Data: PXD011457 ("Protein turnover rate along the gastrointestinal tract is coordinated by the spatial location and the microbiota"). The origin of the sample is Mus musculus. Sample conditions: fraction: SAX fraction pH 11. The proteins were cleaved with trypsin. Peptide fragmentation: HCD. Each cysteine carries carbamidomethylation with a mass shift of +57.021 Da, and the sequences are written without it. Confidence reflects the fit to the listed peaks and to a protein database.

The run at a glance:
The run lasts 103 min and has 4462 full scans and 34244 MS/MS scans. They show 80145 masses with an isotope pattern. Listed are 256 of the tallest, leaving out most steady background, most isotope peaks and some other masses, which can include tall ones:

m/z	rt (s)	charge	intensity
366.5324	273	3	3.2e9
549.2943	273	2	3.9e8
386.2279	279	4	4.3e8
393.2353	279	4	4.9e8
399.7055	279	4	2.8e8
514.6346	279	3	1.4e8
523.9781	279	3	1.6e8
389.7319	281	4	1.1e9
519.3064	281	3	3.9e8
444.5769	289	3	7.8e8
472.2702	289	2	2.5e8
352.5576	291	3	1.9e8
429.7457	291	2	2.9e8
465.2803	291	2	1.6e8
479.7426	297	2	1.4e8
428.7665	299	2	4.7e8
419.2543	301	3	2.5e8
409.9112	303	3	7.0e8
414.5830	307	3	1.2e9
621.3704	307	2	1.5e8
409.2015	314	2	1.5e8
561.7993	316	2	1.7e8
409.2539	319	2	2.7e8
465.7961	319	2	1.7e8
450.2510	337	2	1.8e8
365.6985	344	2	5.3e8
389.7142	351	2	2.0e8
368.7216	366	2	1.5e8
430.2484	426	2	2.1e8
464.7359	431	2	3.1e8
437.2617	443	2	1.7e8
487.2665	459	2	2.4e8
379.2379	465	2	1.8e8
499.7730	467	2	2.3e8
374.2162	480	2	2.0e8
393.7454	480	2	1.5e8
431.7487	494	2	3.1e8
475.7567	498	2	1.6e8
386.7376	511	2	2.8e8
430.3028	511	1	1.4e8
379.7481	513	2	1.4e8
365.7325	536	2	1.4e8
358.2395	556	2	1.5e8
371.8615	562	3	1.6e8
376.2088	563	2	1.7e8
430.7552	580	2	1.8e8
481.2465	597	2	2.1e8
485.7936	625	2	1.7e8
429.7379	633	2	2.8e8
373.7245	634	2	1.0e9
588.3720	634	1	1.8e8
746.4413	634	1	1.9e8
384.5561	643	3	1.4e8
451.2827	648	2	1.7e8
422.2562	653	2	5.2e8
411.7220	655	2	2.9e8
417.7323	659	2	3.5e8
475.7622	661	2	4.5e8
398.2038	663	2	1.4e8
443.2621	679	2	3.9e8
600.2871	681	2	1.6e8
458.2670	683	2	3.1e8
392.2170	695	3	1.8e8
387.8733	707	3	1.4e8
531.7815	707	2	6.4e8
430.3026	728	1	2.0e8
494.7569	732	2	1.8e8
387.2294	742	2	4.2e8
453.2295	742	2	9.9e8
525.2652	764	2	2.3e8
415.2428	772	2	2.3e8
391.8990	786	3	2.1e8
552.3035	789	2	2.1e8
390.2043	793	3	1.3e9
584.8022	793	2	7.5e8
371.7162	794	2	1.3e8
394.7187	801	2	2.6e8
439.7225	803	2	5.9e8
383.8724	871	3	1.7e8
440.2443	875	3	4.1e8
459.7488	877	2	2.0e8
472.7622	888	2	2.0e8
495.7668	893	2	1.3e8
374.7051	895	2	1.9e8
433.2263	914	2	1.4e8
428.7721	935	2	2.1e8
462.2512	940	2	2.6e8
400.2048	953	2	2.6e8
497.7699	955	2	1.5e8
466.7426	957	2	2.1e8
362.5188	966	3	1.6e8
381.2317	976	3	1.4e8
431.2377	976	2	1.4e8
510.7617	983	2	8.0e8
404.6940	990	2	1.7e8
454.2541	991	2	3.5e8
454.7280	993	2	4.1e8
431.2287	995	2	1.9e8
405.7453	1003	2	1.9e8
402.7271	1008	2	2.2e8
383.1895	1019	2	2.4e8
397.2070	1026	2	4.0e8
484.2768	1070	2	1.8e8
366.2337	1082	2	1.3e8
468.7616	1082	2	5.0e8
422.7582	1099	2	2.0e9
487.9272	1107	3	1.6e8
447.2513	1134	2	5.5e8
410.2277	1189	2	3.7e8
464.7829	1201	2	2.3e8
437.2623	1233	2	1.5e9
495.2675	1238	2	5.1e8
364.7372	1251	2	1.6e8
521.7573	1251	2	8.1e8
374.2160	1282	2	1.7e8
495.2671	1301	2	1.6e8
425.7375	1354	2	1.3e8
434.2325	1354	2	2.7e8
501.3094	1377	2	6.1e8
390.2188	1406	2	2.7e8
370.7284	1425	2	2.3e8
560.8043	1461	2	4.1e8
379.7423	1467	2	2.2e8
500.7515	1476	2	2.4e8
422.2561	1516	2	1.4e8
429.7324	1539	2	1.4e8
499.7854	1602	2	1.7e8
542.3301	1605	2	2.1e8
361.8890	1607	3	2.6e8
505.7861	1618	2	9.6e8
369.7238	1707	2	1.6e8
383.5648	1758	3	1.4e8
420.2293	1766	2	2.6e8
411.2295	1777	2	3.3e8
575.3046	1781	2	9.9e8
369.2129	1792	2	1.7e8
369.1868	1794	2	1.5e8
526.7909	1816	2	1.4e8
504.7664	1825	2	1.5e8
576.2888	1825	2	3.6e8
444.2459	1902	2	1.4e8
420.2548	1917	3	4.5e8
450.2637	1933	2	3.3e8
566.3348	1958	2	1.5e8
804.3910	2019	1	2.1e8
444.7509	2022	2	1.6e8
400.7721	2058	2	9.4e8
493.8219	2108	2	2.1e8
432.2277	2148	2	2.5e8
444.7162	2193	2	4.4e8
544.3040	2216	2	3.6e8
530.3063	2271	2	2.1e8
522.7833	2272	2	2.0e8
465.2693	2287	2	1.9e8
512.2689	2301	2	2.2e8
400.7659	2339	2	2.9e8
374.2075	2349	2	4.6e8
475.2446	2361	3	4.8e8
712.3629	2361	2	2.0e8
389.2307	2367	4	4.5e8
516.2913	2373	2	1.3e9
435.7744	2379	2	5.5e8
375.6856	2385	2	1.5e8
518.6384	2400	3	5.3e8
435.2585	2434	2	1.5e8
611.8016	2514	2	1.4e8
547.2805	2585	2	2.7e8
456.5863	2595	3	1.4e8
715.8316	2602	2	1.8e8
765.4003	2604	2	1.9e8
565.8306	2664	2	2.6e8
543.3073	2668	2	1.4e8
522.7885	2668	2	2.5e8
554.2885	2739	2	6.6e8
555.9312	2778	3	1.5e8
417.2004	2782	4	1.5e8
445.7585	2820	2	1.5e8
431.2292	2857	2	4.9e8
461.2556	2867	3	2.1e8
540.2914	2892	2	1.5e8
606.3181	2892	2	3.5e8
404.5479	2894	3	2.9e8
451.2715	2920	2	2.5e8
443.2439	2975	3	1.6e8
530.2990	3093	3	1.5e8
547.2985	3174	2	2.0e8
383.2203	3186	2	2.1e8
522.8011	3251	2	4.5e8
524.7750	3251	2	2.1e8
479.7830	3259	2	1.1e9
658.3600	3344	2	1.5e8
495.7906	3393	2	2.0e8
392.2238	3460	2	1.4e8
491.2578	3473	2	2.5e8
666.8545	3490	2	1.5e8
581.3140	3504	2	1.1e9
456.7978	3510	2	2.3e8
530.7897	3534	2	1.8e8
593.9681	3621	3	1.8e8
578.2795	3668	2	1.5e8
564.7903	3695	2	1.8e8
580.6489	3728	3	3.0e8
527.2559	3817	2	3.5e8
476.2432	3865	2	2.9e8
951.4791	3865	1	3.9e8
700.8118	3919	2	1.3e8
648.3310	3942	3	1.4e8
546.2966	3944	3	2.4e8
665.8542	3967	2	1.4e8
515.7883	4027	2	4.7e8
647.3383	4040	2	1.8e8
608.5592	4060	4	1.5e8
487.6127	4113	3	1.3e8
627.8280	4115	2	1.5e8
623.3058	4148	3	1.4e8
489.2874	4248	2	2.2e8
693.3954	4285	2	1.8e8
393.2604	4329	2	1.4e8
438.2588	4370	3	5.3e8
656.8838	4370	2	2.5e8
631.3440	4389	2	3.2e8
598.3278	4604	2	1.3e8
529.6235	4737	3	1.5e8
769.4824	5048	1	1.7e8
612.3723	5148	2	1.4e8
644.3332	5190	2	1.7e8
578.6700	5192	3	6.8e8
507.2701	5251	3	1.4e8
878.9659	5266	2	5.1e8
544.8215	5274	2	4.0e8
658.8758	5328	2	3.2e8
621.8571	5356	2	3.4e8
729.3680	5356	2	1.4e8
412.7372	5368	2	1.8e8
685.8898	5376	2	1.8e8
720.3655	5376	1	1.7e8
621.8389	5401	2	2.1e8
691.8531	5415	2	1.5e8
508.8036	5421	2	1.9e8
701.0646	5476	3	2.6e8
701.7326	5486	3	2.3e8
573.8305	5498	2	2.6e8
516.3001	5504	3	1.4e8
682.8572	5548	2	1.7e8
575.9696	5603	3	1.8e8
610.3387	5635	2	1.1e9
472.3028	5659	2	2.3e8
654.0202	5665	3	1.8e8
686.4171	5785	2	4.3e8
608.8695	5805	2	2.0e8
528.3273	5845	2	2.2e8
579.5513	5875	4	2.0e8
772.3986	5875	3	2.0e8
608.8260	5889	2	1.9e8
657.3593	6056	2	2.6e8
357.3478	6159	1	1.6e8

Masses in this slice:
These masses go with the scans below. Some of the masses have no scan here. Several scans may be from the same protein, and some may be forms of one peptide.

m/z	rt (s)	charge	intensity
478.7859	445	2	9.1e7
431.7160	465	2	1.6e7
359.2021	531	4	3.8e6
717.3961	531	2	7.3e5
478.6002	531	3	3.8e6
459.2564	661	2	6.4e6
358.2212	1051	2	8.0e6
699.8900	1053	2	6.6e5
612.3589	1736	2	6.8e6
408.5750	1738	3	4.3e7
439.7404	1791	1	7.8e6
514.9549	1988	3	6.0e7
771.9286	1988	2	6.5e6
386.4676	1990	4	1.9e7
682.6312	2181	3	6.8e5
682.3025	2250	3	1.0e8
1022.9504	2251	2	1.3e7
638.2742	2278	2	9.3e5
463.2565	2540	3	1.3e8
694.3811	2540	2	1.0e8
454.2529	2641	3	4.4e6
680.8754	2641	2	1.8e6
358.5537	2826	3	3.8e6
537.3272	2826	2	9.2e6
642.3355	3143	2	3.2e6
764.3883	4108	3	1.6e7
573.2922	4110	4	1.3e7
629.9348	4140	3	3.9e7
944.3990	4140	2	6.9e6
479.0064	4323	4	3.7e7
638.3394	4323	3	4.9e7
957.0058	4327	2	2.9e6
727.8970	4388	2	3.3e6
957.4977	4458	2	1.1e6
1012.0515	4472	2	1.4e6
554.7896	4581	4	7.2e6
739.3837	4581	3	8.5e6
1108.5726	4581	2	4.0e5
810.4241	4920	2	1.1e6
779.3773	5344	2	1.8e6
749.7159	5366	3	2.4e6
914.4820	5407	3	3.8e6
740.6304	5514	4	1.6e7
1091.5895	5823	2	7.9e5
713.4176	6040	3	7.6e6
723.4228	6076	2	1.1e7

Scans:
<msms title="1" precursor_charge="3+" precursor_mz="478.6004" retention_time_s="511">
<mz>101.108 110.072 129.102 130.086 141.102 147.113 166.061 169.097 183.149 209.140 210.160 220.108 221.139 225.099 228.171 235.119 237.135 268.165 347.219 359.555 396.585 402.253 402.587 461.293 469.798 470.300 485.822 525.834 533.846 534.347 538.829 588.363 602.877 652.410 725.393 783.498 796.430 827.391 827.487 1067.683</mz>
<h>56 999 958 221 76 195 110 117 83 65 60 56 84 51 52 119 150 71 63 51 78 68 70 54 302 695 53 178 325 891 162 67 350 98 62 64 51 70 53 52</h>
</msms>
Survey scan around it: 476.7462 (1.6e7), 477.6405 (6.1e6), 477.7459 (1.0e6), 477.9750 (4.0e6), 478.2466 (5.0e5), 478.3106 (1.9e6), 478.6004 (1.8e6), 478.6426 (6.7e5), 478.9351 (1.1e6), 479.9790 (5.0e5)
Assigned peaks: 147.11 is y1, 725.39 is y6, 796.43 is y7, 129.10 is y1-H2O, 130.09 is y1-NH3, 228.17 is y2-H2O, 101.11 is a1, 110.07 is Imm-H
First choice: KLASHTAVENHVK (highly likely)
From: Ribose-5-phosphate isomerase (Rpia, P47968)

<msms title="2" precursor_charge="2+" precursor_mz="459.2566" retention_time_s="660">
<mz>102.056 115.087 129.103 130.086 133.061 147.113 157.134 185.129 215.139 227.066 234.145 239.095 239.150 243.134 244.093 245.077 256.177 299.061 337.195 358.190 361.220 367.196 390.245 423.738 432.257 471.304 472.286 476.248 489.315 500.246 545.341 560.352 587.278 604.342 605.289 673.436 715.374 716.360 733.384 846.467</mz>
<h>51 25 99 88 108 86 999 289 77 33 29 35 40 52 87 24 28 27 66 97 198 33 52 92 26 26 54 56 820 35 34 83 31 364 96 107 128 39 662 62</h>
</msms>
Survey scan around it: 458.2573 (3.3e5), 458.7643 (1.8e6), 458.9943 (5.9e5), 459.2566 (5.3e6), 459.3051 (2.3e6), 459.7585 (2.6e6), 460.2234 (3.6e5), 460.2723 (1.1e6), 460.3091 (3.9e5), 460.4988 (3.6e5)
Assigned peaks: 147.11 is y1, 234.15 is y2, 390.25 is y3, 489.32 is y4, 604.34 is y5, 733.38 is y6, 367.20 is y6++, 846.47 is y7, 423.74 is y7++, 185.13 is b2, 129.10 is y1-H2O, 130.09 is y1-NH3, 471.30 is y4-H2O, 472.29 is y4-NH3, 715.37 is y6-H2O, 716.36 is y6-NH3, 358.19 is y6-H2O++, 157.13 is a2, 215.14 is internal LE-CO, 227.07 is internal ED-H2O, 243.13 is internal LE, 245.08 is internal ED, 256.18 is internal VR, 500.25 is internal EDVR, 102.06 is Imm-E
First choice: ALEDVRSK (almost certain)
From: E3 ubiquitin/ISG15 ligase TRIM25 (Trim25, Q61510)

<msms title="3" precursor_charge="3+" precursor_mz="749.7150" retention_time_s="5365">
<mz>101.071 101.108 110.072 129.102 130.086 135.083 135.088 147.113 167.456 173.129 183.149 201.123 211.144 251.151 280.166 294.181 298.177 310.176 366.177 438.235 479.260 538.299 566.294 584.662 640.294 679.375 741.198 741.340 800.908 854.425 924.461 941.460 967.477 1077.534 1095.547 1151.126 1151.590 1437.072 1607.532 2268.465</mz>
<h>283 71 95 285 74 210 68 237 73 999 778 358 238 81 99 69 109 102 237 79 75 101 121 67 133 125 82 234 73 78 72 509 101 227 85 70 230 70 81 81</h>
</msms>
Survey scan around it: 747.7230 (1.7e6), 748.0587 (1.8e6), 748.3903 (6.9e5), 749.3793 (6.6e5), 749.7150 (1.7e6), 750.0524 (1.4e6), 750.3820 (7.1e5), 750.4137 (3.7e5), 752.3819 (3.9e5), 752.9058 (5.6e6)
Assigned peaks: none made
First choice: unassigned

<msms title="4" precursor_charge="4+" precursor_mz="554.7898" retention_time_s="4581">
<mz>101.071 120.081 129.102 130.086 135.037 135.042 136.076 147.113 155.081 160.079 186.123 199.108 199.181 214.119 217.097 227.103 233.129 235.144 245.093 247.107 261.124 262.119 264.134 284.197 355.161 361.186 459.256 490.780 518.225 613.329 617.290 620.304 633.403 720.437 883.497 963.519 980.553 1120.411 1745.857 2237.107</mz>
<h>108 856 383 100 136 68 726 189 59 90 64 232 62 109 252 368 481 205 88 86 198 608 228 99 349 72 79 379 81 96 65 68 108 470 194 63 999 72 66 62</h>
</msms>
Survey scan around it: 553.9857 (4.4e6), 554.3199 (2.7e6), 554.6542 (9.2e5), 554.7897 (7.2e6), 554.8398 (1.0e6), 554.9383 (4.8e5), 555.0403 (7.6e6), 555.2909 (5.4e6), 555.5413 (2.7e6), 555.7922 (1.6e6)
Assigned peaks: 147.11 is y1, 633.40 is y5, 720.44 is y6, 883.50 is y7, 980.55 is y8, 490.78 is y8++, 262.12 is b2, 361.19 is b3, 620.30 is b6, 129.10 is y1-H2O, 130.09 is y1-NH3, 963.52 is y8-NH3, 613.33 is y10-NH3++, 245.09 is b2-NH3, 186.12 is internal NV-CO, 199.11 is internal TP, 214.12 is internal NV, 227.10 is internal PE, 233.13 is internal PY-CO, 261.12 is internal PY, 355.16 is internal PEQ, 518.23 is internal PEQY, 617.29 is internal PEQYV, 101.07 is Imm-Q, 120.08 is Imm-F, 136.08 is Imm-Y
First choice: FNVSATPEQYVPYSTTRKK (highly likely)
From: NADH dehydrogenase [ubiquinone] 1 alpha subcomplex subunit 12 (Ndufa12, Q7TMF3)

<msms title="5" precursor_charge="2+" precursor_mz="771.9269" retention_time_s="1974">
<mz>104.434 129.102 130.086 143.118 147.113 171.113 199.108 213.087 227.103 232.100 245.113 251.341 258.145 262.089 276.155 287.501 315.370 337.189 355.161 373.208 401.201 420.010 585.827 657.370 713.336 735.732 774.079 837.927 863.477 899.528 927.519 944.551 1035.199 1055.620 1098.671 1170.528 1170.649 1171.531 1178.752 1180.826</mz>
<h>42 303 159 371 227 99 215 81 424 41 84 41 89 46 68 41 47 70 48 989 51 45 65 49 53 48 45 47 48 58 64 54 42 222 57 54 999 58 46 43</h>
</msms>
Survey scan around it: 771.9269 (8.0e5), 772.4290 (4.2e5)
Assigned peaks: 147.11 is y1, 276.16 is y2, 373.21 is y3, 171.11 is b2, 401.20 is b4, 927.52 is b9, 1055.62 is b10, 1170.65 is b11, 585.83 is b11++, 129.10 is y1-H2O, 130.09 is y1-NH3, 258.15 is y2-H2O, 143.12 is a2, 899.53 is a9, 199.11 is internal PE-CO, 213.09 is internal DP, 227.10 is internal PE
First choice: AVETIRSGLKDPEK (almost certain)
From: D-beta-hydroxybutyrate dehydrogenase, mitochondrial (Bdh1, Q80XN0)

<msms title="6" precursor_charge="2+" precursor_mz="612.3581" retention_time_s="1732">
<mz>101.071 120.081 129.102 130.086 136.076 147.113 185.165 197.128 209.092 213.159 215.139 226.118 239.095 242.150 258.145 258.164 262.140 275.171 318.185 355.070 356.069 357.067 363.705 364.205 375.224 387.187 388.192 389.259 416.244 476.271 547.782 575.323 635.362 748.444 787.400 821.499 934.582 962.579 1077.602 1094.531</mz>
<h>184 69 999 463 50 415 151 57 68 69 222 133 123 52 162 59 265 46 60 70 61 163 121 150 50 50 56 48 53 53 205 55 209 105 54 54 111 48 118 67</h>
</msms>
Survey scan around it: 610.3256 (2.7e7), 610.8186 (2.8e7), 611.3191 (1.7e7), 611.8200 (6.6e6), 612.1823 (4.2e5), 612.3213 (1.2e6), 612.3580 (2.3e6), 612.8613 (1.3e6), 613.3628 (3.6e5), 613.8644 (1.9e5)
Assigned peaks: 147.11 is y1, 262.14 is y2, 375.22 is y3, 476.27 is y4, 213.16 is b2, 635.36 is b5, 318.19 is b5++, 748.44 is b6, 962.58 is b8, 1077.60 is b9, 129.10 is y1-H2O, 130.09 is y1-NH3, 416.24 is b7-H2O++, 185.17 is a2, 934.58 is a8
First choice: VLERHITLDK (almost certain)
From: N-acetylneuraminate-9-phosphate synthase (Nans, Q99J77)

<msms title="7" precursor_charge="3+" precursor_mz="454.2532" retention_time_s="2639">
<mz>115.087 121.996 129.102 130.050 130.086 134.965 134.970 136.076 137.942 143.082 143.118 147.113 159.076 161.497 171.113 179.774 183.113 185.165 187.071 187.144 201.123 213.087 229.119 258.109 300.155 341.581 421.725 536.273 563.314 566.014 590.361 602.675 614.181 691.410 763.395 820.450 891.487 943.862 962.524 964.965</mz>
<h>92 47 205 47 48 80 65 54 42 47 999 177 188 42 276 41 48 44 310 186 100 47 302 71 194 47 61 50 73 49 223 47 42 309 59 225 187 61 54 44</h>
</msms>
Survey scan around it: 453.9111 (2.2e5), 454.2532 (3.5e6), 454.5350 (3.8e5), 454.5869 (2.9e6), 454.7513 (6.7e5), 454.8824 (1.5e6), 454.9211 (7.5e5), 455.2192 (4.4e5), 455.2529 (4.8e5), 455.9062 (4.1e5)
Assigned peaks: 147.11 is y1, 590.36 is y5, 691.41 is y6, 820.45 is y7, 891.49 is y8, 962.52 is y9, 171.11 is b2, 129.10 is y1-H2O, 130.09 is y1-NH3, 143.12 is a2, 115.09 is internal AA-CO, 143.08 is internal AA, 159.08 is internal DA-CO, 183.11 is internal SL-H2O, 187.07 is internal DA, 201.12 is internal SL, 229.12 is internal ID, 258.11 is internal DAA, 300.16 is internal IDA
First choice: AVIDAAETSSLRK (almost certain)
From: E3 ubiquitin/ISG15 ligase TRIM25 (Trim25, Q61510)

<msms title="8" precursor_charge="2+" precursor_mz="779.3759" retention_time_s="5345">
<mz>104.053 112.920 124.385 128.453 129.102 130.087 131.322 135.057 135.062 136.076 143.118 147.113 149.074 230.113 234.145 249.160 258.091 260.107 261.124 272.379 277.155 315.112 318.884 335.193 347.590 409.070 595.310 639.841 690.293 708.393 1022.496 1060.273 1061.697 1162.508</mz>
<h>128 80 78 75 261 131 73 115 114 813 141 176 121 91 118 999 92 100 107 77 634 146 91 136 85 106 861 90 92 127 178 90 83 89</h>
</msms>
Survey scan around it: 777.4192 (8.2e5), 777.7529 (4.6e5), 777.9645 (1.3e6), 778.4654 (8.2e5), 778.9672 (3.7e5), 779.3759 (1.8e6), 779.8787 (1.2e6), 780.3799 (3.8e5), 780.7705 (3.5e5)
Assigned peaks: 147.11 is y1, 234.15 is y2, 335.19 is y3, 595.31 is y5, 708.39 is y6, 1022.50 is y9, 277.16 is b2, 129.10 is y1-H2O, 130.09 is y1-NH3, 249.16 is a2, 258.09 is internal PC, 260.11 is internal MQ, 261.12 is internal PY, 315.11 is internal GPC, 104.05 is Imm-M, 136.08 is Imm-Y
First choice: YLMQGPCLPYTSK (almost certain)
From: Dymeclin (Dym, Q8CHY3)

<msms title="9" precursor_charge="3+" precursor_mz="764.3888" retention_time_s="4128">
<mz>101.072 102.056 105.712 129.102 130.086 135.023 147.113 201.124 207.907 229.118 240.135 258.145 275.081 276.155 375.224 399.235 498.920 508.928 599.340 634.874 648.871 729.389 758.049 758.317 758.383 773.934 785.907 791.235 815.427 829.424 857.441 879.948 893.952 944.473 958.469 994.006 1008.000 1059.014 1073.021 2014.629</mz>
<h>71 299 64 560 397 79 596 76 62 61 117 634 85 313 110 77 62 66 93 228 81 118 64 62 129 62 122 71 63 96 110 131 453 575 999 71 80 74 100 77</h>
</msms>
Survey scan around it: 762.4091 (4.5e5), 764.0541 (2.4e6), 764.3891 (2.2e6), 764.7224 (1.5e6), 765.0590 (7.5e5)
Assigned peaks: 147.11 is y1, 276.16 is y2, 375.22 is y3, 729.39 is b6, 599.34 is b10++, 648.87 is b11++, 785.91 is b13++, 829.42 is b14++, 893.95 is b15++, 958.47 is b16++, 1008.00 is b17++, 129.10 is y1-H2O, 130.09 is y1-NH3, 258.15 is y2-H2O, 758.05 is precursor-H2O+++, 758.38 is precursor-NH3+++, 201.12 is internal EV-CO, 229.12 is internal EV, 275.08 is internal CN, 101.07 is Imm-Q, 102.06 is Imm-E
First choice: SDRLRTIQLNVCNSEEVEK via the M+1 peak (almost certain)
From: D-beta-hydroxybutyrate dehydrogenase, mitochondrial (Bdh1, Q80XN0)

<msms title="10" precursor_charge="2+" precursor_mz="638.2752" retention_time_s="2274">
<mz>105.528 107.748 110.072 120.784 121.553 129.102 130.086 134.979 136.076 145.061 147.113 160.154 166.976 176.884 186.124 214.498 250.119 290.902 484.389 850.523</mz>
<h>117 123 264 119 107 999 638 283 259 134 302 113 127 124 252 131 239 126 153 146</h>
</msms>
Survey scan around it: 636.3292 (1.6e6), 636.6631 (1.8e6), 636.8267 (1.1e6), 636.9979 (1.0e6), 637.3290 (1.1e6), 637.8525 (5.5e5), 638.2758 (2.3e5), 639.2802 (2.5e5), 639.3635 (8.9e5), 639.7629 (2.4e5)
Assigned peaks: none made
First choice: no confident match

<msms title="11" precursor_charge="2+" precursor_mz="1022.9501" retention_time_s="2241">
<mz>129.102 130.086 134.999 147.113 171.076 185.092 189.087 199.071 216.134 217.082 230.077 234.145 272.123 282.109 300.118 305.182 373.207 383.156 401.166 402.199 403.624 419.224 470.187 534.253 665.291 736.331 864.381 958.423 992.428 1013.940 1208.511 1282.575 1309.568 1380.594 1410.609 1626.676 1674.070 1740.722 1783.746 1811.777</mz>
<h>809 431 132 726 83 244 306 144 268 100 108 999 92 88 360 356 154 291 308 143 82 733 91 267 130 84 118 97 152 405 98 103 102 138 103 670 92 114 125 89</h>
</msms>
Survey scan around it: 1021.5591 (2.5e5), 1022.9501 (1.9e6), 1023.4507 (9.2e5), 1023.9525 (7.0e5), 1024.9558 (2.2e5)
Assigned peaks: 147.11 is y1, 234.15 is y2, 305.18 is y3, 419.22 is y4, 534.25 is y5, 665.29 is y6, 736.33 is y7, 1282.58 is y12, 864.38 is y16++, 958.42 is y18++, 217.08 is b2, 1208.51 is b11, 1309.57 is b12, 1380.59 is b13, 1626.68 is b15, 1740.72 is b16, 1811.78 is b17, 129.10 is y1-H2O, 130.09 is y1-NH3, 216.13 is y2-H2O, 402.20 is y4-NH3, 199.07 is b2-H2O, 300.12 is b3-H2O, 401.17 is b4-H2O, 189.09 is a2, 1783.75 is a17, 1013.94 is precursor-H2O++, 230.08 is internal DN
First choice: ESTTSEQSARMTAMDNASK (almost certain)
From: ATP synthase F(1) complex subunit gamma, mitochondrial (Atp5f1c, Q91VR2)

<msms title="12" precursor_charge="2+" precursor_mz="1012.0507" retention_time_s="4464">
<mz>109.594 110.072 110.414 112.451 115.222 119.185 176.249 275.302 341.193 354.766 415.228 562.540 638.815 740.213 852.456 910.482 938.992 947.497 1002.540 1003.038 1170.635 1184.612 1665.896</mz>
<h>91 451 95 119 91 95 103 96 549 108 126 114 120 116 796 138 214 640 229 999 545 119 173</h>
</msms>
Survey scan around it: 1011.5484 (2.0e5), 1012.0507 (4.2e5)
Assigned peaks: 341.19 is y3, 1170.64 is y10, 852.46 is b8, 938.99 is y16-NH3++, 1002.54 is precursor-H2O++, 1003.04 is precursor-NH3++, 110.07 is Imm-H
First choice: GAPERILDRCSSILLHGK via the M+1 peak (about even)
From: Sodium/potassium-transporting ATPase subunit alpha-1 (Atp1a1, Q8VDN2), if the peptide is right

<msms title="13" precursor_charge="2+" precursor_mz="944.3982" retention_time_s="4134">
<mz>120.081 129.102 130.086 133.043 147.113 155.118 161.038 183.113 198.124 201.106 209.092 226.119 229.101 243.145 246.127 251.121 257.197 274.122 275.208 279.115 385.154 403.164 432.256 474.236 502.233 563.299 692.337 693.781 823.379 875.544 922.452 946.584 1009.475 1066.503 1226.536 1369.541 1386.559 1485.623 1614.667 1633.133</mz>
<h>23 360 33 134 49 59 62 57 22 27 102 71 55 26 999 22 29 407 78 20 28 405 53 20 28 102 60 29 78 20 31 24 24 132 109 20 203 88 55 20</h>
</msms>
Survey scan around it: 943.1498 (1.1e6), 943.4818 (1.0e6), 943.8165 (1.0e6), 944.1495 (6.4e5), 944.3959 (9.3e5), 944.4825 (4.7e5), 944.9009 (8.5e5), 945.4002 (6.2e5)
Assigned peaks: 147.11 is y1, 432.26 is y3, 563.30 is y4, 692.34 is y5, 823.38 is y6, 922.45 is y7, 1009.48 is y8, 1066.50 is y9, 1226.54 is y10, 1386.56 is y11, 693.78 is y11++, 1485.62 is y12, 1614.67 is y13, 274.12 is b2, 403.16 is b3, 502.23 is b4, 129.10 is y1-H2O, 130.09 is y1-NH3, 1369.54 is y11-NH3, 385.15 is b3-H2O, 133.04 is a1, 246.13 is a2, 474.24 is a4
First choice: CIEVCCGSVMEMREK (almost certain)
From: Sodium/potassium-transporting ATPase subunit alpha-1 (Atp1a1, Q8VDN2)

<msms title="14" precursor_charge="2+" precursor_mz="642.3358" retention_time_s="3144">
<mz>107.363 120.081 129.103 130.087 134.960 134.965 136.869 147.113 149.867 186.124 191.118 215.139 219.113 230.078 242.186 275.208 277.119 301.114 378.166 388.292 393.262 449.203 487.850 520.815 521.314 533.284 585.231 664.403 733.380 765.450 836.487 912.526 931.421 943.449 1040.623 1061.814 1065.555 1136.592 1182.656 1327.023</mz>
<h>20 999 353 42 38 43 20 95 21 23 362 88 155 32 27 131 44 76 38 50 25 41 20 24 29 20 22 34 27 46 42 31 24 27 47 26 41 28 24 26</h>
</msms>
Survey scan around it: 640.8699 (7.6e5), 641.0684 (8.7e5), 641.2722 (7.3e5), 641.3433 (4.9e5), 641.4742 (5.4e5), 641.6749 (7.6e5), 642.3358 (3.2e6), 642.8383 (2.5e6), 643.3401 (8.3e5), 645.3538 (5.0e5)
Assigned peaks: none made
First choice: not identified

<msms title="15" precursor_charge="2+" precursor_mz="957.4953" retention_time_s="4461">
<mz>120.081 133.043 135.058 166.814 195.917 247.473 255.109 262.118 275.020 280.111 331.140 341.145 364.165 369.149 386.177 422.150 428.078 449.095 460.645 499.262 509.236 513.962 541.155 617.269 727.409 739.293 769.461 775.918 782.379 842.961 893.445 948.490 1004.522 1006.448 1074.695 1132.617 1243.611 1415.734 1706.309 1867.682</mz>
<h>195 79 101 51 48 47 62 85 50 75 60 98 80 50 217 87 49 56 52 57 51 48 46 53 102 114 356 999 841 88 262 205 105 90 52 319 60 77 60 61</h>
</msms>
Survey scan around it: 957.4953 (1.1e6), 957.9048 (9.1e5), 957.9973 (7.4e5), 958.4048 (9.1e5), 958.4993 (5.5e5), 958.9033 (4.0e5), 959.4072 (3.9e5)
Assigned peaks: 364.17 is y3, 1132.62 is y10, 1415.73 is y13, 842.96 is y15++, 386.18 is b4, 499.26 is b5, 782.38 is b8, 775.92 is b15++, 369.15 is b4-NH3, 948.49 is precursor-H2O++, 133.04 is Imm-C(cam)
First choice: GGDRIPADLRIISAN(deam)GCK (more likely than not)
From: Sodium/potassium-transporting ATPase subunit alpha-1 (Atp1a1, Q8VDN2), if the peptide is right

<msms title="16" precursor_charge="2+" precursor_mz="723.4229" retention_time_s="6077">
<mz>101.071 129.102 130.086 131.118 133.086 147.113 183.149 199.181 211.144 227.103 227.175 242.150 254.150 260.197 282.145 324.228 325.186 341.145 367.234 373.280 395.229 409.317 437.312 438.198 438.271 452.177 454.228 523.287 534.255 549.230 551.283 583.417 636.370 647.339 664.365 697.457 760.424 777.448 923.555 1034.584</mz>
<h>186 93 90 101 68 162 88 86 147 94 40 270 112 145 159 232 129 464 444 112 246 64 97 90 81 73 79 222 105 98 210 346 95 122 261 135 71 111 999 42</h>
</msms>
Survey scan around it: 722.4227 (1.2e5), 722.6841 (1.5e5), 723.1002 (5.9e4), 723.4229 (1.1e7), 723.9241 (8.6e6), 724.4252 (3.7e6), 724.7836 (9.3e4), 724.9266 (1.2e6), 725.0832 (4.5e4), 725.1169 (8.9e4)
Assigned peaks: 147.11 is y1, 260.20 is y2, 373.28 is y3, 583.42 is y5, 697.46 is y6, 923.56 is y8, 282.15 is b3, 395.23 is b4, 523.29 is b5, 129.10 is y1-H2O, 130.09 is y1-NH3, 1034.58 is y9-NH3, 254.15 is a3, 367.23 is a4, 183.15 is internal PL-CO, 199.18 is internal LL-CO, 211.14 is internal PL, 227.10 is internal PE, 227.18 is internal LL, 242.15 is internal LQ, 324.23 is internal PLL, 325.19 is internal NPL, 341.15 is internal PEN, 437.31 is internal PLLL, 438.20 is internal PENP, 438.27 is internal NPLL, 454.23 is internal ENPL, 551.28 is internal PENPL, 664.37 is internal PENPLL, 101.07 is Imm-Q
First choice: (pyro)-QGLLQPENPLLLK (almost certain)
From: Cytochrome P450 3A13 (Cyp3a13, Q64464)

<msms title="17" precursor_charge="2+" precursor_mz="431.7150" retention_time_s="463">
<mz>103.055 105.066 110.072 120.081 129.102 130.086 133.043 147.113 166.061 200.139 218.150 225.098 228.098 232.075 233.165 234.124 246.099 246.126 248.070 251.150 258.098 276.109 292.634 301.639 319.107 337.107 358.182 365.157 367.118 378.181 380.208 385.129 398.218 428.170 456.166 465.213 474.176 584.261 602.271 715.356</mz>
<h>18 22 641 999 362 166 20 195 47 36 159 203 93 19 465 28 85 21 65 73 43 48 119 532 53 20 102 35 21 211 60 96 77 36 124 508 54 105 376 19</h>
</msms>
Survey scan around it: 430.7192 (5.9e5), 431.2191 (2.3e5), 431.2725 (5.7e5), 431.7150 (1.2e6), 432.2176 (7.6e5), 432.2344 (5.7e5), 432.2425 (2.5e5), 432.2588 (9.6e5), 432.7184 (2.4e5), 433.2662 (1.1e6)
Assigned peaks: 147.11 is y1, 218.15 is y2, 378.18 is y3, 465.21 is y4, 602.27 is y5, 301.64 is y5++, 715.36 is y6, 358.18 is y6++, 398.22 is b3, 129.10 is y1-H2O, 130.09 is y1-NH3, 200.14 is y2-H2O, 584.26 is y5-H2O, 292.63 is y5-H2O++, 380.21 is b3-H2O, 234.12 is b4-H2O++, 233.17 is a2, 225.10 is internal HS, 232.08 is internal CA, 248.07 is internal SC, 251.15 is internal IH, 319.11 is internal SCA, 367.12 is internal HSC-H2O, 385.13 is internal HSC, 456.17 is internal HSCA, 110.07 is Imm-H, 120.08 is Imm-F, 133.04 is Imm-C(cam)
First choice: FIHSCAK (almost certain)
From: Glucosamine 6-phosphate N-acetyltransferase (Gnpnat1, Q9JK38)

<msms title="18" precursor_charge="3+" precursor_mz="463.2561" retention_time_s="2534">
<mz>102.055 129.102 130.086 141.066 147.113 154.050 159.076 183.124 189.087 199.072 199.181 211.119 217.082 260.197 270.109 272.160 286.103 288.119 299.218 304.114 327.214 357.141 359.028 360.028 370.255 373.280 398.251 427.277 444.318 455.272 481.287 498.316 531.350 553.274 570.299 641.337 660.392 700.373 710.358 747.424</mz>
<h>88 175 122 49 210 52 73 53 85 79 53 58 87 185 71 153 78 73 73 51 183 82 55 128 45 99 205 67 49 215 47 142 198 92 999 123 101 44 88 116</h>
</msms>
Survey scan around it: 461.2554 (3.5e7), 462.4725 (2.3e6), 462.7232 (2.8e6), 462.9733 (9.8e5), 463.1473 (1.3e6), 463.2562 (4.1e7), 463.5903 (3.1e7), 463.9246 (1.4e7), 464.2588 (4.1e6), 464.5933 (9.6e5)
Assigned peaks: 147.11 is y1, 260.20 is y2, 373.28 is y3, 444.32 is y4, 531.35 is y5, 660.39 is y6, 747.42 is y7, 327.21 is b3, 398.25 is b4, 455.27 is b5, 570.30 is b6, 641.34 is b7, 129.10 is y1-H2O, 130.09 is y1-NH3, 211.12 is b2-NH3, 553.27 is b6-NH3, 710.36 is b8-H2O, 299.22 is a3, 370.26 is a4, 427.28 is a5, 141.07 is internal AS-H2O, 159.08 is internal AS, 189.09 is internal SE-CO, 199.07 is internal SE-H2O, 217.08 is internal SE, 270.11 is internal ASE-H2O, 272.16 is internal SAL, 286.10 is internal SES-H2O, 288.12 is internal ASE, 304.11 is internal SES, 102.06 is Imm-E
First choice: RAVAGDASESALLK (almost certain)
From: Sodium/potassium-transporting ATPase subunit alpha-1 (Atp1a1, Q8VDN2)

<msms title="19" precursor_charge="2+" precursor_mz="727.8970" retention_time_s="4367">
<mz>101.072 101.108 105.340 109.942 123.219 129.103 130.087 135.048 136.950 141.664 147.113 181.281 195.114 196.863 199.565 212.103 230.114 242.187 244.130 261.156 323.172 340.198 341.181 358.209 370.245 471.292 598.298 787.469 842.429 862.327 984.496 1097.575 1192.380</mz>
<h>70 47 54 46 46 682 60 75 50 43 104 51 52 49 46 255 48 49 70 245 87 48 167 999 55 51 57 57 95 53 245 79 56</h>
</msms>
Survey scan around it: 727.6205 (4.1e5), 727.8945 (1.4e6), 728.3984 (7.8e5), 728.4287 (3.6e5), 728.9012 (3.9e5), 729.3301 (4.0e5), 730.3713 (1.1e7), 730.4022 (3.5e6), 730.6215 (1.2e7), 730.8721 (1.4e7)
Assigned peaks: 147.11 is y1, 261.16 is y2, 358.21 is y3, 471.29 is y4, 242.19 is b2, 370.25 is b3, 842.43 is b7, 984.50 is b9, 1097.58 is b10, 129.10 is y1-H2O, 130.09 is y1-NH3, 244.13 is y2-NH3, 340.20 is y3-H2O, 341.18 is y3-NH3, 598.30 is y11-H2O++, 101.11 is a1, 212.10 is internal PN, 101.07 is Imm-Q
First choice: KLQDEIDAALPNK (almost certain)
From: Cytochrome P450 3A13 (Cyp3a13, Q64464)

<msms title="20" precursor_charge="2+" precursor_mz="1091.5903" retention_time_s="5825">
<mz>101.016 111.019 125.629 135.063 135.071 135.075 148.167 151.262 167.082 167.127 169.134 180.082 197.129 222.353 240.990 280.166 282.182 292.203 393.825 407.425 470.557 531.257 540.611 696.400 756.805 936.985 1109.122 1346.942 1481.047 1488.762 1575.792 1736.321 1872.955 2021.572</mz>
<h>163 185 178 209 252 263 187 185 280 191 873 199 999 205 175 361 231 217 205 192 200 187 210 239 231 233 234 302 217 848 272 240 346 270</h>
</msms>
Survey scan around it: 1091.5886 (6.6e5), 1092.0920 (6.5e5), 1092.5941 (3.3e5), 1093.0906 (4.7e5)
Assigned peaks: 1488.76 is y13, 1575.79 is y14, 1872.96 is y17, 936.99 is y17++, 197.13 is b2, 292.20 is b3-H2O, 169.13 is a2
First choice: VPLPSLSPTMQAGTIARWEK (about even)
From: Dihydrolipoyllysine-residue acetyltransferase component of pyruvate dehydrogenase complex, mitochondrial (Dlat, Q8BMF4), if the peptide is right

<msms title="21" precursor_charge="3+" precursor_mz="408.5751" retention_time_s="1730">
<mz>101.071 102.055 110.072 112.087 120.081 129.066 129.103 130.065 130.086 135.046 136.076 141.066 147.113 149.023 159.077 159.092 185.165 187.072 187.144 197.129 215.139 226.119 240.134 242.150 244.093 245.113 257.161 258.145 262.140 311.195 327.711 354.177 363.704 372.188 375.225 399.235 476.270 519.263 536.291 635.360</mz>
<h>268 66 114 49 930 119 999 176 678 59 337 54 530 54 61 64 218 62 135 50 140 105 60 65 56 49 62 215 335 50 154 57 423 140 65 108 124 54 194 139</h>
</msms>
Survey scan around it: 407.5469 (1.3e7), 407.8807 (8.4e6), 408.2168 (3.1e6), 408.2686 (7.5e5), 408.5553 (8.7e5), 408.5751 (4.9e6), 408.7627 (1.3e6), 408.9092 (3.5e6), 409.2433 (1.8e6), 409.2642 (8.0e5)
Same neutral mass as scan 6, in a different charge state and at about the same time. Recurring here: scan 6's b5, y1, y2, y3 and y4.
Assigned peaks: 147.11 is y1, 262.14 is y2, 375.23 is y3, 476.27 is y4, 635.36 is b5, 129.10 is y1-H2O, 130.09 is y1-NH3, 245.11 is y2-NH3, 185.17 is a2, 399.24 is internal LER, 536.29 is internal LERH, 102.06 is Imm-E, 110.07 is Imm-H, 112.09 is Imm-R-NH3
First choice: VLERHITLDK (almost certain)
From: N-acetylneuraminate-9-phosphate synthase (Nans, Q99J77)

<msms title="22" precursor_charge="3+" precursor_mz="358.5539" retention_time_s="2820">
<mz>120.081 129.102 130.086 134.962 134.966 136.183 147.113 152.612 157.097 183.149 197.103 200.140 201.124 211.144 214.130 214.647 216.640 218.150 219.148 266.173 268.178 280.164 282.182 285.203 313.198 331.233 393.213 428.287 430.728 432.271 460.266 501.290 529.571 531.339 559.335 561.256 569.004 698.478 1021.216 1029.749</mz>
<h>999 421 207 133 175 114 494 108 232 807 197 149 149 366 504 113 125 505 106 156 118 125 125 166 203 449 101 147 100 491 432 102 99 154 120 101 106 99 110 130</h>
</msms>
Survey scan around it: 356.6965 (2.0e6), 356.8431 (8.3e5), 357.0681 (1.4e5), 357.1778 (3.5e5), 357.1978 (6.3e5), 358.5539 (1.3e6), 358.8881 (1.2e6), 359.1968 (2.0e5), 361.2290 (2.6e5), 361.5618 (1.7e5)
Assigned peaks: 147.11 is y1, 218.15 is y2, 331.23 is y3, 428.29 is y4, 214.65 is y4++, 214.13 is b2, 313.20 is b3, 460.27 is b4, 559.34 is b5, 129.10 is y1-H2O, 130.09 is y1-NH3, 200.14 is y2-H2O, 201.12 is y2-NH3, 197.10 is b2-NH3, 285.20 is a3, 432.27 is a4, 531.34 is a5, 183.15 is internal PL-CO, 211.14 is internal PL, 282.18 is internal PLA, 120.08 is Imm-F
First choice: GRVFVSPLAK (almost certain)
From: Dihydrolipoyllysine-residue acetyltransferase component of pyruvate dehydrogenase complex, mitochondrial (Dlat, Q8BMF4)

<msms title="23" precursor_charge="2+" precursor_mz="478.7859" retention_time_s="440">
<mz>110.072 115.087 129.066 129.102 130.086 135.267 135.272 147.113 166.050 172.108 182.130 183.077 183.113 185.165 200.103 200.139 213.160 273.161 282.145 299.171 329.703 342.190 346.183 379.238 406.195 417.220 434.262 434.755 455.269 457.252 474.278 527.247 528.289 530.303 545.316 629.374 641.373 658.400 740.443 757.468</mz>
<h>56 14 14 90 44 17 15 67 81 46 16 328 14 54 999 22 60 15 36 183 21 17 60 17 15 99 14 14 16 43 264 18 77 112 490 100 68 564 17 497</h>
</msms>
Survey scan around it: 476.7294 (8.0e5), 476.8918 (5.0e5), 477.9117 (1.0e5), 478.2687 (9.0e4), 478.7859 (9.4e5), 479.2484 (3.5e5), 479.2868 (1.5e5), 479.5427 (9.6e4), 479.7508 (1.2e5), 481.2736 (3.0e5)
Assigned peaks: 147.11 is y1, 474.28 is y5, 545.32 is y6, 273.16 is y6++, 658.40 is y7, 329.70 is y7++, 757.47 is y8, 379.24 is y8++, 200.10 is b2, 299.17 is b3, 129.10 is y1-H2O, 130.09 is y1-NH3, 457.25 is y5-NH3, 528.29 is y6-NH3, 641.37 is y7-NH3, 740.44 is y8-NH3, 434.76 is y9-NH3++, 183.08 is b2-NH3, 282.15 is b3-NH3, 172.11 is a2, 129.07 is internal AG, 185.17 is internal VL-CO, 213.16 is internal VL, 342.19 is internal AGGR
First choice: AQVLAGGRGK (almost certain)
From: Succinate--CoA ligase [ADP-forming] subunit beta, mitochondrial (Sucla2, Q9Z2I9)

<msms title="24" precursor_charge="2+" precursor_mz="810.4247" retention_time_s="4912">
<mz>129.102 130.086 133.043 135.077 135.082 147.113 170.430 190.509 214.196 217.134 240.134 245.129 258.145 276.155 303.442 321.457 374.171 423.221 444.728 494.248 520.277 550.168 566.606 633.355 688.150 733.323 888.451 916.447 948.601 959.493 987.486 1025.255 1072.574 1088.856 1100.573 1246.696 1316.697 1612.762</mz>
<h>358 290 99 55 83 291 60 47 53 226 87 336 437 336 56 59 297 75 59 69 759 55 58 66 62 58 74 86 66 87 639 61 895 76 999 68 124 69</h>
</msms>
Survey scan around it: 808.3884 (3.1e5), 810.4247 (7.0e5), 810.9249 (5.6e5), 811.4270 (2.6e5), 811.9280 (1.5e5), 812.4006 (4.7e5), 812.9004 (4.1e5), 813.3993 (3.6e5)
Assigned peaks: 147.11 is y1, 276.16 is y2, 423.22 is y3, 520.28 is y4, 633.36 is y5, 916.45 is b10, 987.49 is b11, 494.25 is b11++, 1100.57 is b12, 129.10 is y1-H2O, 130.09 is y1-NH3, 258.15 is y2-H2O, 888.45 is a10, 959.49 is a11, 1072.57 is a12, 217.13 is internal PF-CO, 245.13 is internal PF, 374.17 is internal PFE
First choice: (ac)-ASASSSRAGVALPFEK (highly likely)
From: NEDD4-like E3 ubiquitin-protein ligase WWP2 (Wwp2, Q9DBH0)

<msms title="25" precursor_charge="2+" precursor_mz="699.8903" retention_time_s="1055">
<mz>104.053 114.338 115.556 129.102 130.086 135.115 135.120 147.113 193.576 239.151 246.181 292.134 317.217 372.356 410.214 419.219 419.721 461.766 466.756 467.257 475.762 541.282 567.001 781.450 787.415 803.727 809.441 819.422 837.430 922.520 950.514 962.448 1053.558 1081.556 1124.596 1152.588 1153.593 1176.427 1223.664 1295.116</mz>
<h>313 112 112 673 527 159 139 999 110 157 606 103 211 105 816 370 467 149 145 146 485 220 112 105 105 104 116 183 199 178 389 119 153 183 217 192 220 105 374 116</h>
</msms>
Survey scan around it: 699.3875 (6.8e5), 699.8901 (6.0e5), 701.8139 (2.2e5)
Assigned peaks: 147.11 is y1, 246.18 is y2, 317.22 is y3, 837.43 is b8, 419.22 is b8++, 950.51 is b9, 475.76 is b9++, 1081.56 is b10, 541.28 is b10++, 1152.59 is b11, 129.10 is y1-H2O, 130.09 is y1-NH3, 1124.60 is y11-H2O, 239.15 is b2-NH3, 819.42 is b8-H2O, 410.21 is b8-H2O++, 466.76 is b9-H2O++, 809.44 is a8, 922.52 is a9, 1053.56 is a10, 104.05 is Imm-M, 419.72 is b8++ M+1, 467.26 is b9-H2O++ M+1, 1153.59 is b11 M+1
First choice: VRHAQSGTIMAVK via the M+1 peak (highly likely)
From: Dual specificity mitogen-activated protein kinase kinase 3 (Map2k3, O09110)

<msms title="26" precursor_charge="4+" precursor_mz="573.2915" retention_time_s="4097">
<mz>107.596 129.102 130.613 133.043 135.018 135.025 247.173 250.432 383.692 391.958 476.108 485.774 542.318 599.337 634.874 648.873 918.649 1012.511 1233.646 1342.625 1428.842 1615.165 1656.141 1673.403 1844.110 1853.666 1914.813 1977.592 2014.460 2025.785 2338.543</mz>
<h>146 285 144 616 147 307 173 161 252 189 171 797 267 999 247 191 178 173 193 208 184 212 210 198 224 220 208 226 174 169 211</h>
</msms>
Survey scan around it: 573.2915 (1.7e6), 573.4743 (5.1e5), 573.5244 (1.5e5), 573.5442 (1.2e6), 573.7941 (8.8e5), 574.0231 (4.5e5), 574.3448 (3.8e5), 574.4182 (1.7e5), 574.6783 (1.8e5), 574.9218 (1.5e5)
Assigned peaks: 485.77 is b8++, 542.32 is b9++, 599.34 is b10++, 648.87 is b11++, 129.10 is y1-H2O, 133.04 is Imm-C(cam)
First choice: SDRLRTIQLNVCNSEEVEK (about even)
From: D-beta-hydroxybutyrate dehydrogenase, mitochondrial (Bdh1, Q80XN0), if the peptide is right

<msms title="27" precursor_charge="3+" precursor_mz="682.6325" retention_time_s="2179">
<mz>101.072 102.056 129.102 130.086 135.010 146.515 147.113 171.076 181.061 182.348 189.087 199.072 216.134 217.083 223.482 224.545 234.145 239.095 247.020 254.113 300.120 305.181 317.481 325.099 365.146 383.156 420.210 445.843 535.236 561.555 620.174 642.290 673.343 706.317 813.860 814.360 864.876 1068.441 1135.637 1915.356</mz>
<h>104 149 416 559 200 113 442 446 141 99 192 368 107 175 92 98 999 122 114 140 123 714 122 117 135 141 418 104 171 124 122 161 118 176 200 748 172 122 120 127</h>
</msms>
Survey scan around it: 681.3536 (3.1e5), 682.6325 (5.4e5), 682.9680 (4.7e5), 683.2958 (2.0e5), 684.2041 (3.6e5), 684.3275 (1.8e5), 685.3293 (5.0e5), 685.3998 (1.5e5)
Compared with scan 11, this peptide measures about 0.99 Da heavier. Shared peaks include that scan's b2, y1, y2 and y3. Shifted by that mass, divided by the ion's charge: scan 11's y4 to 420.21, y5 to 535.24, y16++ to 864.88.
Assigned peaks: 147.11 is y1, 234.15 is y2, 305.18 is y3, 420.21 is y4, 535.24 is y5, 642.29 is y12++, 706.32 is y13++, 814.36 is y15++, 864.88 is y16++, 217.08 is b2, 129.10 is y1-H2O, 130.09 is y1-NH3, 216.13 is y2-H2O, 199.07 is b2-H2O, 300.12 is b3-H2O, 102.06 is a1, 189.09 is a2, 101.07 is Imm-Q
First choice: ESTTSEQSARMTAMDN(deam)ASK (almost certain)
From: ATP synthase F(1) complex subunit gamma, mitochondrial (Atp5f1c, Q91VR2)

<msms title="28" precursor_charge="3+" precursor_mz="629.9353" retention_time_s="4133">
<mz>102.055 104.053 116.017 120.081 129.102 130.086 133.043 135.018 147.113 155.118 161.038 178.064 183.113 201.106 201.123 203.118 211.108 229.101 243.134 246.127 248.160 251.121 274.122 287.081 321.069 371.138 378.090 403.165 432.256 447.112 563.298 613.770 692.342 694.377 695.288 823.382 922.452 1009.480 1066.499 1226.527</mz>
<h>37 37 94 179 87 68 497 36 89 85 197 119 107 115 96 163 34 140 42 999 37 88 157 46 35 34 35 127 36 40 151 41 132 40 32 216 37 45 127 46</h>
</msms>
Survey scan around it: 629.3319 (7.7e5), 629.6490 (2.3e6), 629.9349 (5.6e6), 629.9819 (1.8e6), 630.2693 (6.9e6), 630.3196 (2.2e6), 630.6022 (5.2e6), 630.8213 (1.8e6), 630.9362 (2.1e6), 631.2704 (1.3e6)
The same neutral mass as scan 13, at another charge and at about the same time. Shared peaks include scan 13's y3, y4, y5, y6, y7, y8, y9 and y10.
Assigned peaks: 147.11 is y1, 432.26 is y3, 563.30 is y4, 692.34 is y5, 823.38 is y6, 922.45 is y7, 1009.48 is y8, 1066.50 is y9, 1226.53 is y10, 613.77 is y10++, 274.12 is b2, 403.17 is b3, 129.10 is y1-H2O, 130.09 is y1-NH3, 133.04 is a1, 246.13 is a2, 243.13 is internal IE, 321.07 is internal CC, 378.09 is internal CCG, 102.06 is Imm-E, 104.05 is Imm-M
First choice: CIEVCCGSVMEMREK (almost certain)
From: Sodium/potassium-transporting ATPase subunit alpha-1 (Atp1a1, Q8VDN2)

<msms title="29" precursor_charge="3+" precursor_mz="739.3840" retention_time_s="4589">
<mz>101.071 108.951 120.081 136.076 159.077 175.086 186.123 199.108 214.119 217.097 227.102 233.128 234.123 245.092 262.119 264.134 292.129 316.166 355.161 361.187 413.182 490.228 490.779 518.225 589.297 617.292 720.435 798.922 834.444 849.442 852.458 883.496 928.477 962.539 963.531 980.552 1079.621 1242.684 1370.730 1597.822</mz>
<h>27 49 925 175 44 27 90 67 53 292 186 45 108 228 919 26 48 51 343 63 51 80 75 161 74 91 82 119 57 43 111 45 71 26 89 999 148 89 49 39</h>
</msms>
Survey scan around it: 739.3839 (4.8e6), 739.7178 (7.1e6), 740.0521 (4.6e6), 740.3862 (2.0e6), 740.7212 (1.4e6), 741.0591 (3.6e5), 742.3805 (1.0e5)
The same neutral mass as scan 4, at another charge and at about the same time. The peaks in common include scan 4's b2, b3, y6, y7, y8 and y8++.
Assigned peaks: 720.44 is y6, 883.50 is y7, 980.55 is y8, 490.78 is y8++, 1079.62 is y9, 1242.68 is y10, 1370.73 is y11, 798.92 is y13++, 849.44 is y14++, 928.48 is y16++, 262.12 is b2, 361.19 is b3, 962.54 is y8-H2O, 963.53 is y8-NH3, 245.09 is b2-NH3, 234.12 is a2, 159.08 is internal SA, 186.12 is internal NV-CO, 199.11 is internal TP, 214.12 is internal NV, 227.10 is internal PE, 264.13 is internal QY-CO, 292.13 is internal QY, 355.16 is internal PEQ, 518.23 is internal PEQY, 617.29 is internal PEQYV, 101.07 is Imm-Q, 120.08 is Imm-F, 136.08 is Imm-Y
First choice: FNVSATPEQYVPYSTTRKK (almost certain)
From: NADH dehydrogenase [ubiquinone] 1 alpha subcomplex subunit 12 (Ndufa12, Q7TMF3)

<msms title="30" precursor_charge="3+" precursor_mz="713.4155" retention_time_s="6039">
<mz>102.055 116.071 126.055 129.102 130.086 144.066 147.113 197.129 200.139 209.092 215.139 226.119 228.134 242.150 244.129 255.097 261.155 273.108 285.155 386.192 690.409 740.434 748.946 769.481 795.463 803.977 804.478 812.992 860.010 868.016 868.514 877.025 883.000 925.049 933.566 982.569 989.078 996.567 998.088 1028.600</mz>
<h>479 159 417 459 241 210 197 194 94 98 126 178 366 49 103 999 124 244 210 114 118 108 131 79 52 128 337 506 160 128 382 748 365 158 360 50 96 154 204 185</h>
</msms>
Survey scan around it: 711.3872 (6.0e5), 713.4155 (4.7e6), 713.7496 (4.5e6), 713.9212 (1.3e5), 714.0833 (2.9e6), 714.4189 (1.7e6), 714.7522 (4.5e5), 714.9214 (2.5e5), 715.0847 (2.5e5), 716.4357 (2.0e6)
Assigned peaks: 147.11 is y1, 261.16 is y2, 769.48 is y13++, 812.99 is y14++, 877.03 is y15++, 933.57 is y16++, 998.09 is y17++, 144.07 is b1, 273.11 is b2, 386.19 is b3, 883.00 is b15++, 996.57 is b17++, 129.10 is y1-H2O, 130.09 is y1-NH3, 244.13 is y2-NH3, 804.48 is y14-NH3++, 868.02 is y15-H2O++, 868.51 is y15-NH3++, 925.05 is y16-NH3++, 989.08 is y17-H2O++, 255.10 is b2-H2O, 116.07 is a1, 200.14 is internal LN-CO, 228.13 is internal LN, 242.15 is internal LQ, 102.06 is Imm-E
First choice: (ac)-TELQSALLLRRQLAELNK (highly likely)
From: Ubiquitin-conjugating enzyme E2 G1 (Ube2g1, P62254)

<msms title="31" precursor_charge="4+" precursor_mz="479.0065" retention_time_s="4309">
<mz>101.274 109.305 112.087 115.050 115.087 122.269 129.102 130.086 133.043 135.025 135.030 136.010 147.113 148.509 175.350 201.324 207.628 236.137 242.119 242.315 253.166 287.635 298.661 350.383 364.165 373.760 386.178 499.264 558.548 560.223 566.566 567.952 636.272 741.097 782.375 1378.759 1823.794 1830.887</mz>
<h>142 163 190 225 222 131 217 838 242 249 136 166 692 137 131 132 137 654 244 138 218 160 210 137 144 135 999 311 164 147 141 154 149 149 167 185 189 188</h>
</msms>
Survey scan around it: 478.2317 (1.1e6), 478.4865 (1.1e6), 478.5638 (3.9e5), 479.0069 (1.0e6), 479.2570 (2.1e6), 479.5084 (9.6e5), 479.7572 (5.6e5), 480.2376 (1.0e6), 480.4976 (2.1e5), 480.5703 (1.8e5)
Assigned peaks: 147.11 is y1, 364.17 is y3, 636.27 is y6, 115.05 is b2, 386.18 is b4, 499.26 is b5, 298.66 is b6++, 782.38 is b8, 129.10 is y1-H2O, 130.09 is y1-NH3, 112.09 is Imm-R-NH3, 133.04 is Imm-C(cam)
First choice: GGDRIPADLRIISANGCK (highly likely)
From: Sodium/potassium-transporting ATPase subunit alpha-1 (Atp1a1, Q8VDN2)

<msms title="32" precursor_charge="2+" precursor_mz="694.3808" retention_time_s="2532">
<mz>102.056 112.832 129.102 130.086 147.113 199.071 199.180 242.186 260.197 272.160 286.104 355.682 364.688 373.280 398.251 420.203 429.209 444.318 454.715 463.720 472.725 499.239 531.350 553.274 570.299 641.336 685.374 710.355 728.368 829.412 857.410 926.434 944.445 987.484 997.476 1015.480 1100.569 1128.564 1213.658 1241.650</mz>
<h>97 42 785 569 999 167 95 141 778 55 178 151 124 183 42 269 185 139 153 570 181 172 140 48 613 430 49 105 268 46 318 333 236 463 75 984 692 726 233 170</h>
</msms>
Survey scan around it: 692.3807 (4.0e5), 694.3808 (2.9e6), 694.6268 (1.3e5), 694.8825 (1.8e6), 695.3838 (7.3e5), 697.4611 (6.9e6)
Same neutral mass as scan 18, in a different charge state and at about the same time. The peaks in common include scan 18's b4, b6, b7, y1, y2, y3, y4 and y5.
Assigned peaks: 147.11 is y1, 260.20 is y2, 373.28 is y3, 444.32 is y4, 531.35 is y5, 398.25 is b4, 570.30 is b6, 641.34 is b7, 728.37 is b8, 364.69 is b8++, 857.41 is b9, 429.21 is b9++, 944.45 is b10, 472.73 is b10++, 1015.48 is b11, 1128.56 is b12, 1241.65 is b13, 129.10 is y1-H2O, 130.09 is y1-NH3, 242.19 is y2-H2O, 553.27 is b6-NH3, 710.36 is b8-H2O, 355.68 is b8-H2O++, 420.20 is b9-H2O++, 926.43 is b10-H2O, 463.72 is b10-H2O++, 997.48 is b11-H2O, 499.24 is b11-H2O++, 829.41 is a9, 987.48 is a11, 1100.57 is a12, 1213.66 is a13, 685.37 is precursor-H2O++, 272.16 is internal SAL, 102.06 is Imm-E
First choice: RAVAGDASESALLK (almost certain)
From: Sodium/potassium-transporting ATPase subunit alpha-1 (Atp1a1, Q8VDN2)

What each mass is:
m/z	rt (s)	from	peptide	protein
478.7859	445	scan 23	AQVLAGGRGK	Sucla2
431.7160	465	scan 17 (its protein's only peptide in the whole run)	FIHSCAK	Gnpnat1 (rests on one peptide)
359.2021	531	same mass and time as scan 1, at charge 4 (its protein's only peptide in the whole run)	KLASHTAVENHVK	Rpia (rests on one peptide)
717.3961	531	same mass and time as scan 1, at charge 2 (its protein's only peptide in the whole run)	KLASHTAVENHVK	Rpia (rests on one peptide)
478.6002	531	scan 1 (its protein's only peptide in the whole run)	KLASHTAVENHVK	Rpia (rests on one peptide)
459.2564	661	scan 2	ALEDVRSK	Trim25
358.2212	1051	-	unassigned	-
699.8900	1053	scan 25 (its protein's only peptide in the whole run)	VRHAQSGTIMAVK via the M+1 peak	Map2k3 (rests on one peptide)
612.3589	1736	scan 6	VLERHITLDK	Nans
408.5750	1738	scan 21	VLERHITLDK	Nans
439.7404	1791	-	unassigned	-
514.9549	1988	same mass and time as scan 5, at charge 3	AVETIRSGLKDPEK	Bdh1
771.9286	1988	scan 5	AVETIRSGLKDPEK	Bdh1
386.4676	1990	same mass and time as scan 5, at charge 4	AVETIRSGLKDPEK	Bdh1
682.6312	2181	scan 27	ESTTSEQSARMTAMDN(deam)ASK	Atp5f1c
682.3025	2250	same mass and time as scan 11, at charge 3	ESTTSEQSARMTAMDNASK	Atp5f1c
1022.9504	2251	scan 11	ESTTSEQSARMTAMDNASK	Atp5f1c
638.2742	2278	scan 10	unassigned	-
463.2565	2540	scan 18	RAVAGDASESALLK	Atp1a1
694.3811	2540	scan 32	RAVAGDASESALLK	Atp1a1
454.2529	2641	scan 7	AVIDAAETSSLRK	Trim25
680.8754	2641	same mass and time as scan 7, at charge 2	AVIDAAETSSLRK	Trim25
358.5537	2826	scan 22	GRVFVSPLAK	Dlat
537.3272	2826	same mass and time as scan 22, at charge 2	GRVFVSPLAK	Dlat
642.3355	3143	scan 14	unassigned	-
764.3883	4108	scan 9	SDRLRTIQLNVCNSEEVEK via the M+1 peak	Bdh1
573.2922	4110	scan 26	SDRLRTIQLNVCNSEEVEK (uncertain)	Bdh1, if the peptide is right
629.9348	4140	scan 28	CIEVCCGSVMEMREK	Atp1a1
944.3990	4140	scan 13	CIEVCCGSVMEMREK	Atp1a1
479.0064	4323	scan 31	GGDRIPADLRIISANGCK	Atp1a1
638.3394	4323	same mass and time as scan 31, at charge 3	GGDRIPADLRIISANGCK	Atp1a1
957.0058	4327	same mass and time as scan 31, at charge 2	GGDRIPADLRIISANGCK	Atp1a1
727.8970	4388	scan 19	KLQDEIDAALPNK	Cyp3a13
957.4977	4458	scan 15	GGDRIPADLRIISAN(deam)GCK (uncertain)	Atp1a1, if the peptide is right
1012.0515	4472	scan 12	GAPERILDRCSSILLHGK via the M+1 peak (uncertain)	Atp1a1, if the peptide is right
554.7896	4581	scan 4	FNVSATPEQYVPYSTTRKK	Ndufa12
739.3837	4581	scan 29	FNVSATPEQYVPYSTTRKK	Ndufa12
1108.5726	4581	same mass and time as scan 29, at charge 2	FNVSATPEQYVPYSTTRKK	Ndufa12
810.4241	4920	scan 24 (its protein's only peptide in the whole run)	(ac)-ASASSSRAGVALPFEK	Wwp2 (rests on one peptide)
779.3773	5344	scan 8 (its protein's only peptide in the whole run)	YLMQGPCLPYTSK	Dym (rests on one peptide)
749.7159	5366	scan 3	unassigned	-
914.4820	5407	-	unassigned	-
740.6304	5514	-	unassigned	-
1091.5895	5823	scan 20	VPLPSLSPTMQAGTIARWEK (uncertain)	Dlat, if the peptide is right
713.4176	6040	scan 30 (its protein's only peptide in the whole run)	(ac)-TELQSALLLRRQLAELNK	Ube2g1 (rests on one peptide)
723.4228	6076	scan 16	(pyro)-QGLLQPENPLLLK	Cyp3a13

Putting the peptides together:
- Scans 2 and 7: 2 peptides of E3 ubiquitin/ISG15 ligase TRIM25 (Trim25, Q61510). These scans cover residues 218-225 and 249-261 of its 634 residues.
- Scans 5 and 9: 2 peptides of D-beta-hydroxybutyrate dehydrogenase, mitochondrial (Bdh1, Q80XN0). These scans cover residues 104-136 of its 343 residues. Scan 26 may belong here too.
- Scans 13, 18, 28, 31 and 32: 3 peptides of Sodium/potassium-transporting ATPase subunit alpha-1 (Atp1a1, Q8VDN2). These scans cover residues 195-212 and 445-473 of its 1023 residues. Scans 12 and 15 may belong here too.
- Scans 16 and 19: 2 peptides of Cytochrome P450 3A13 (Cyp3a13, Q64464). These scans cover residues 330-342 and 480-492 of its 503 residues.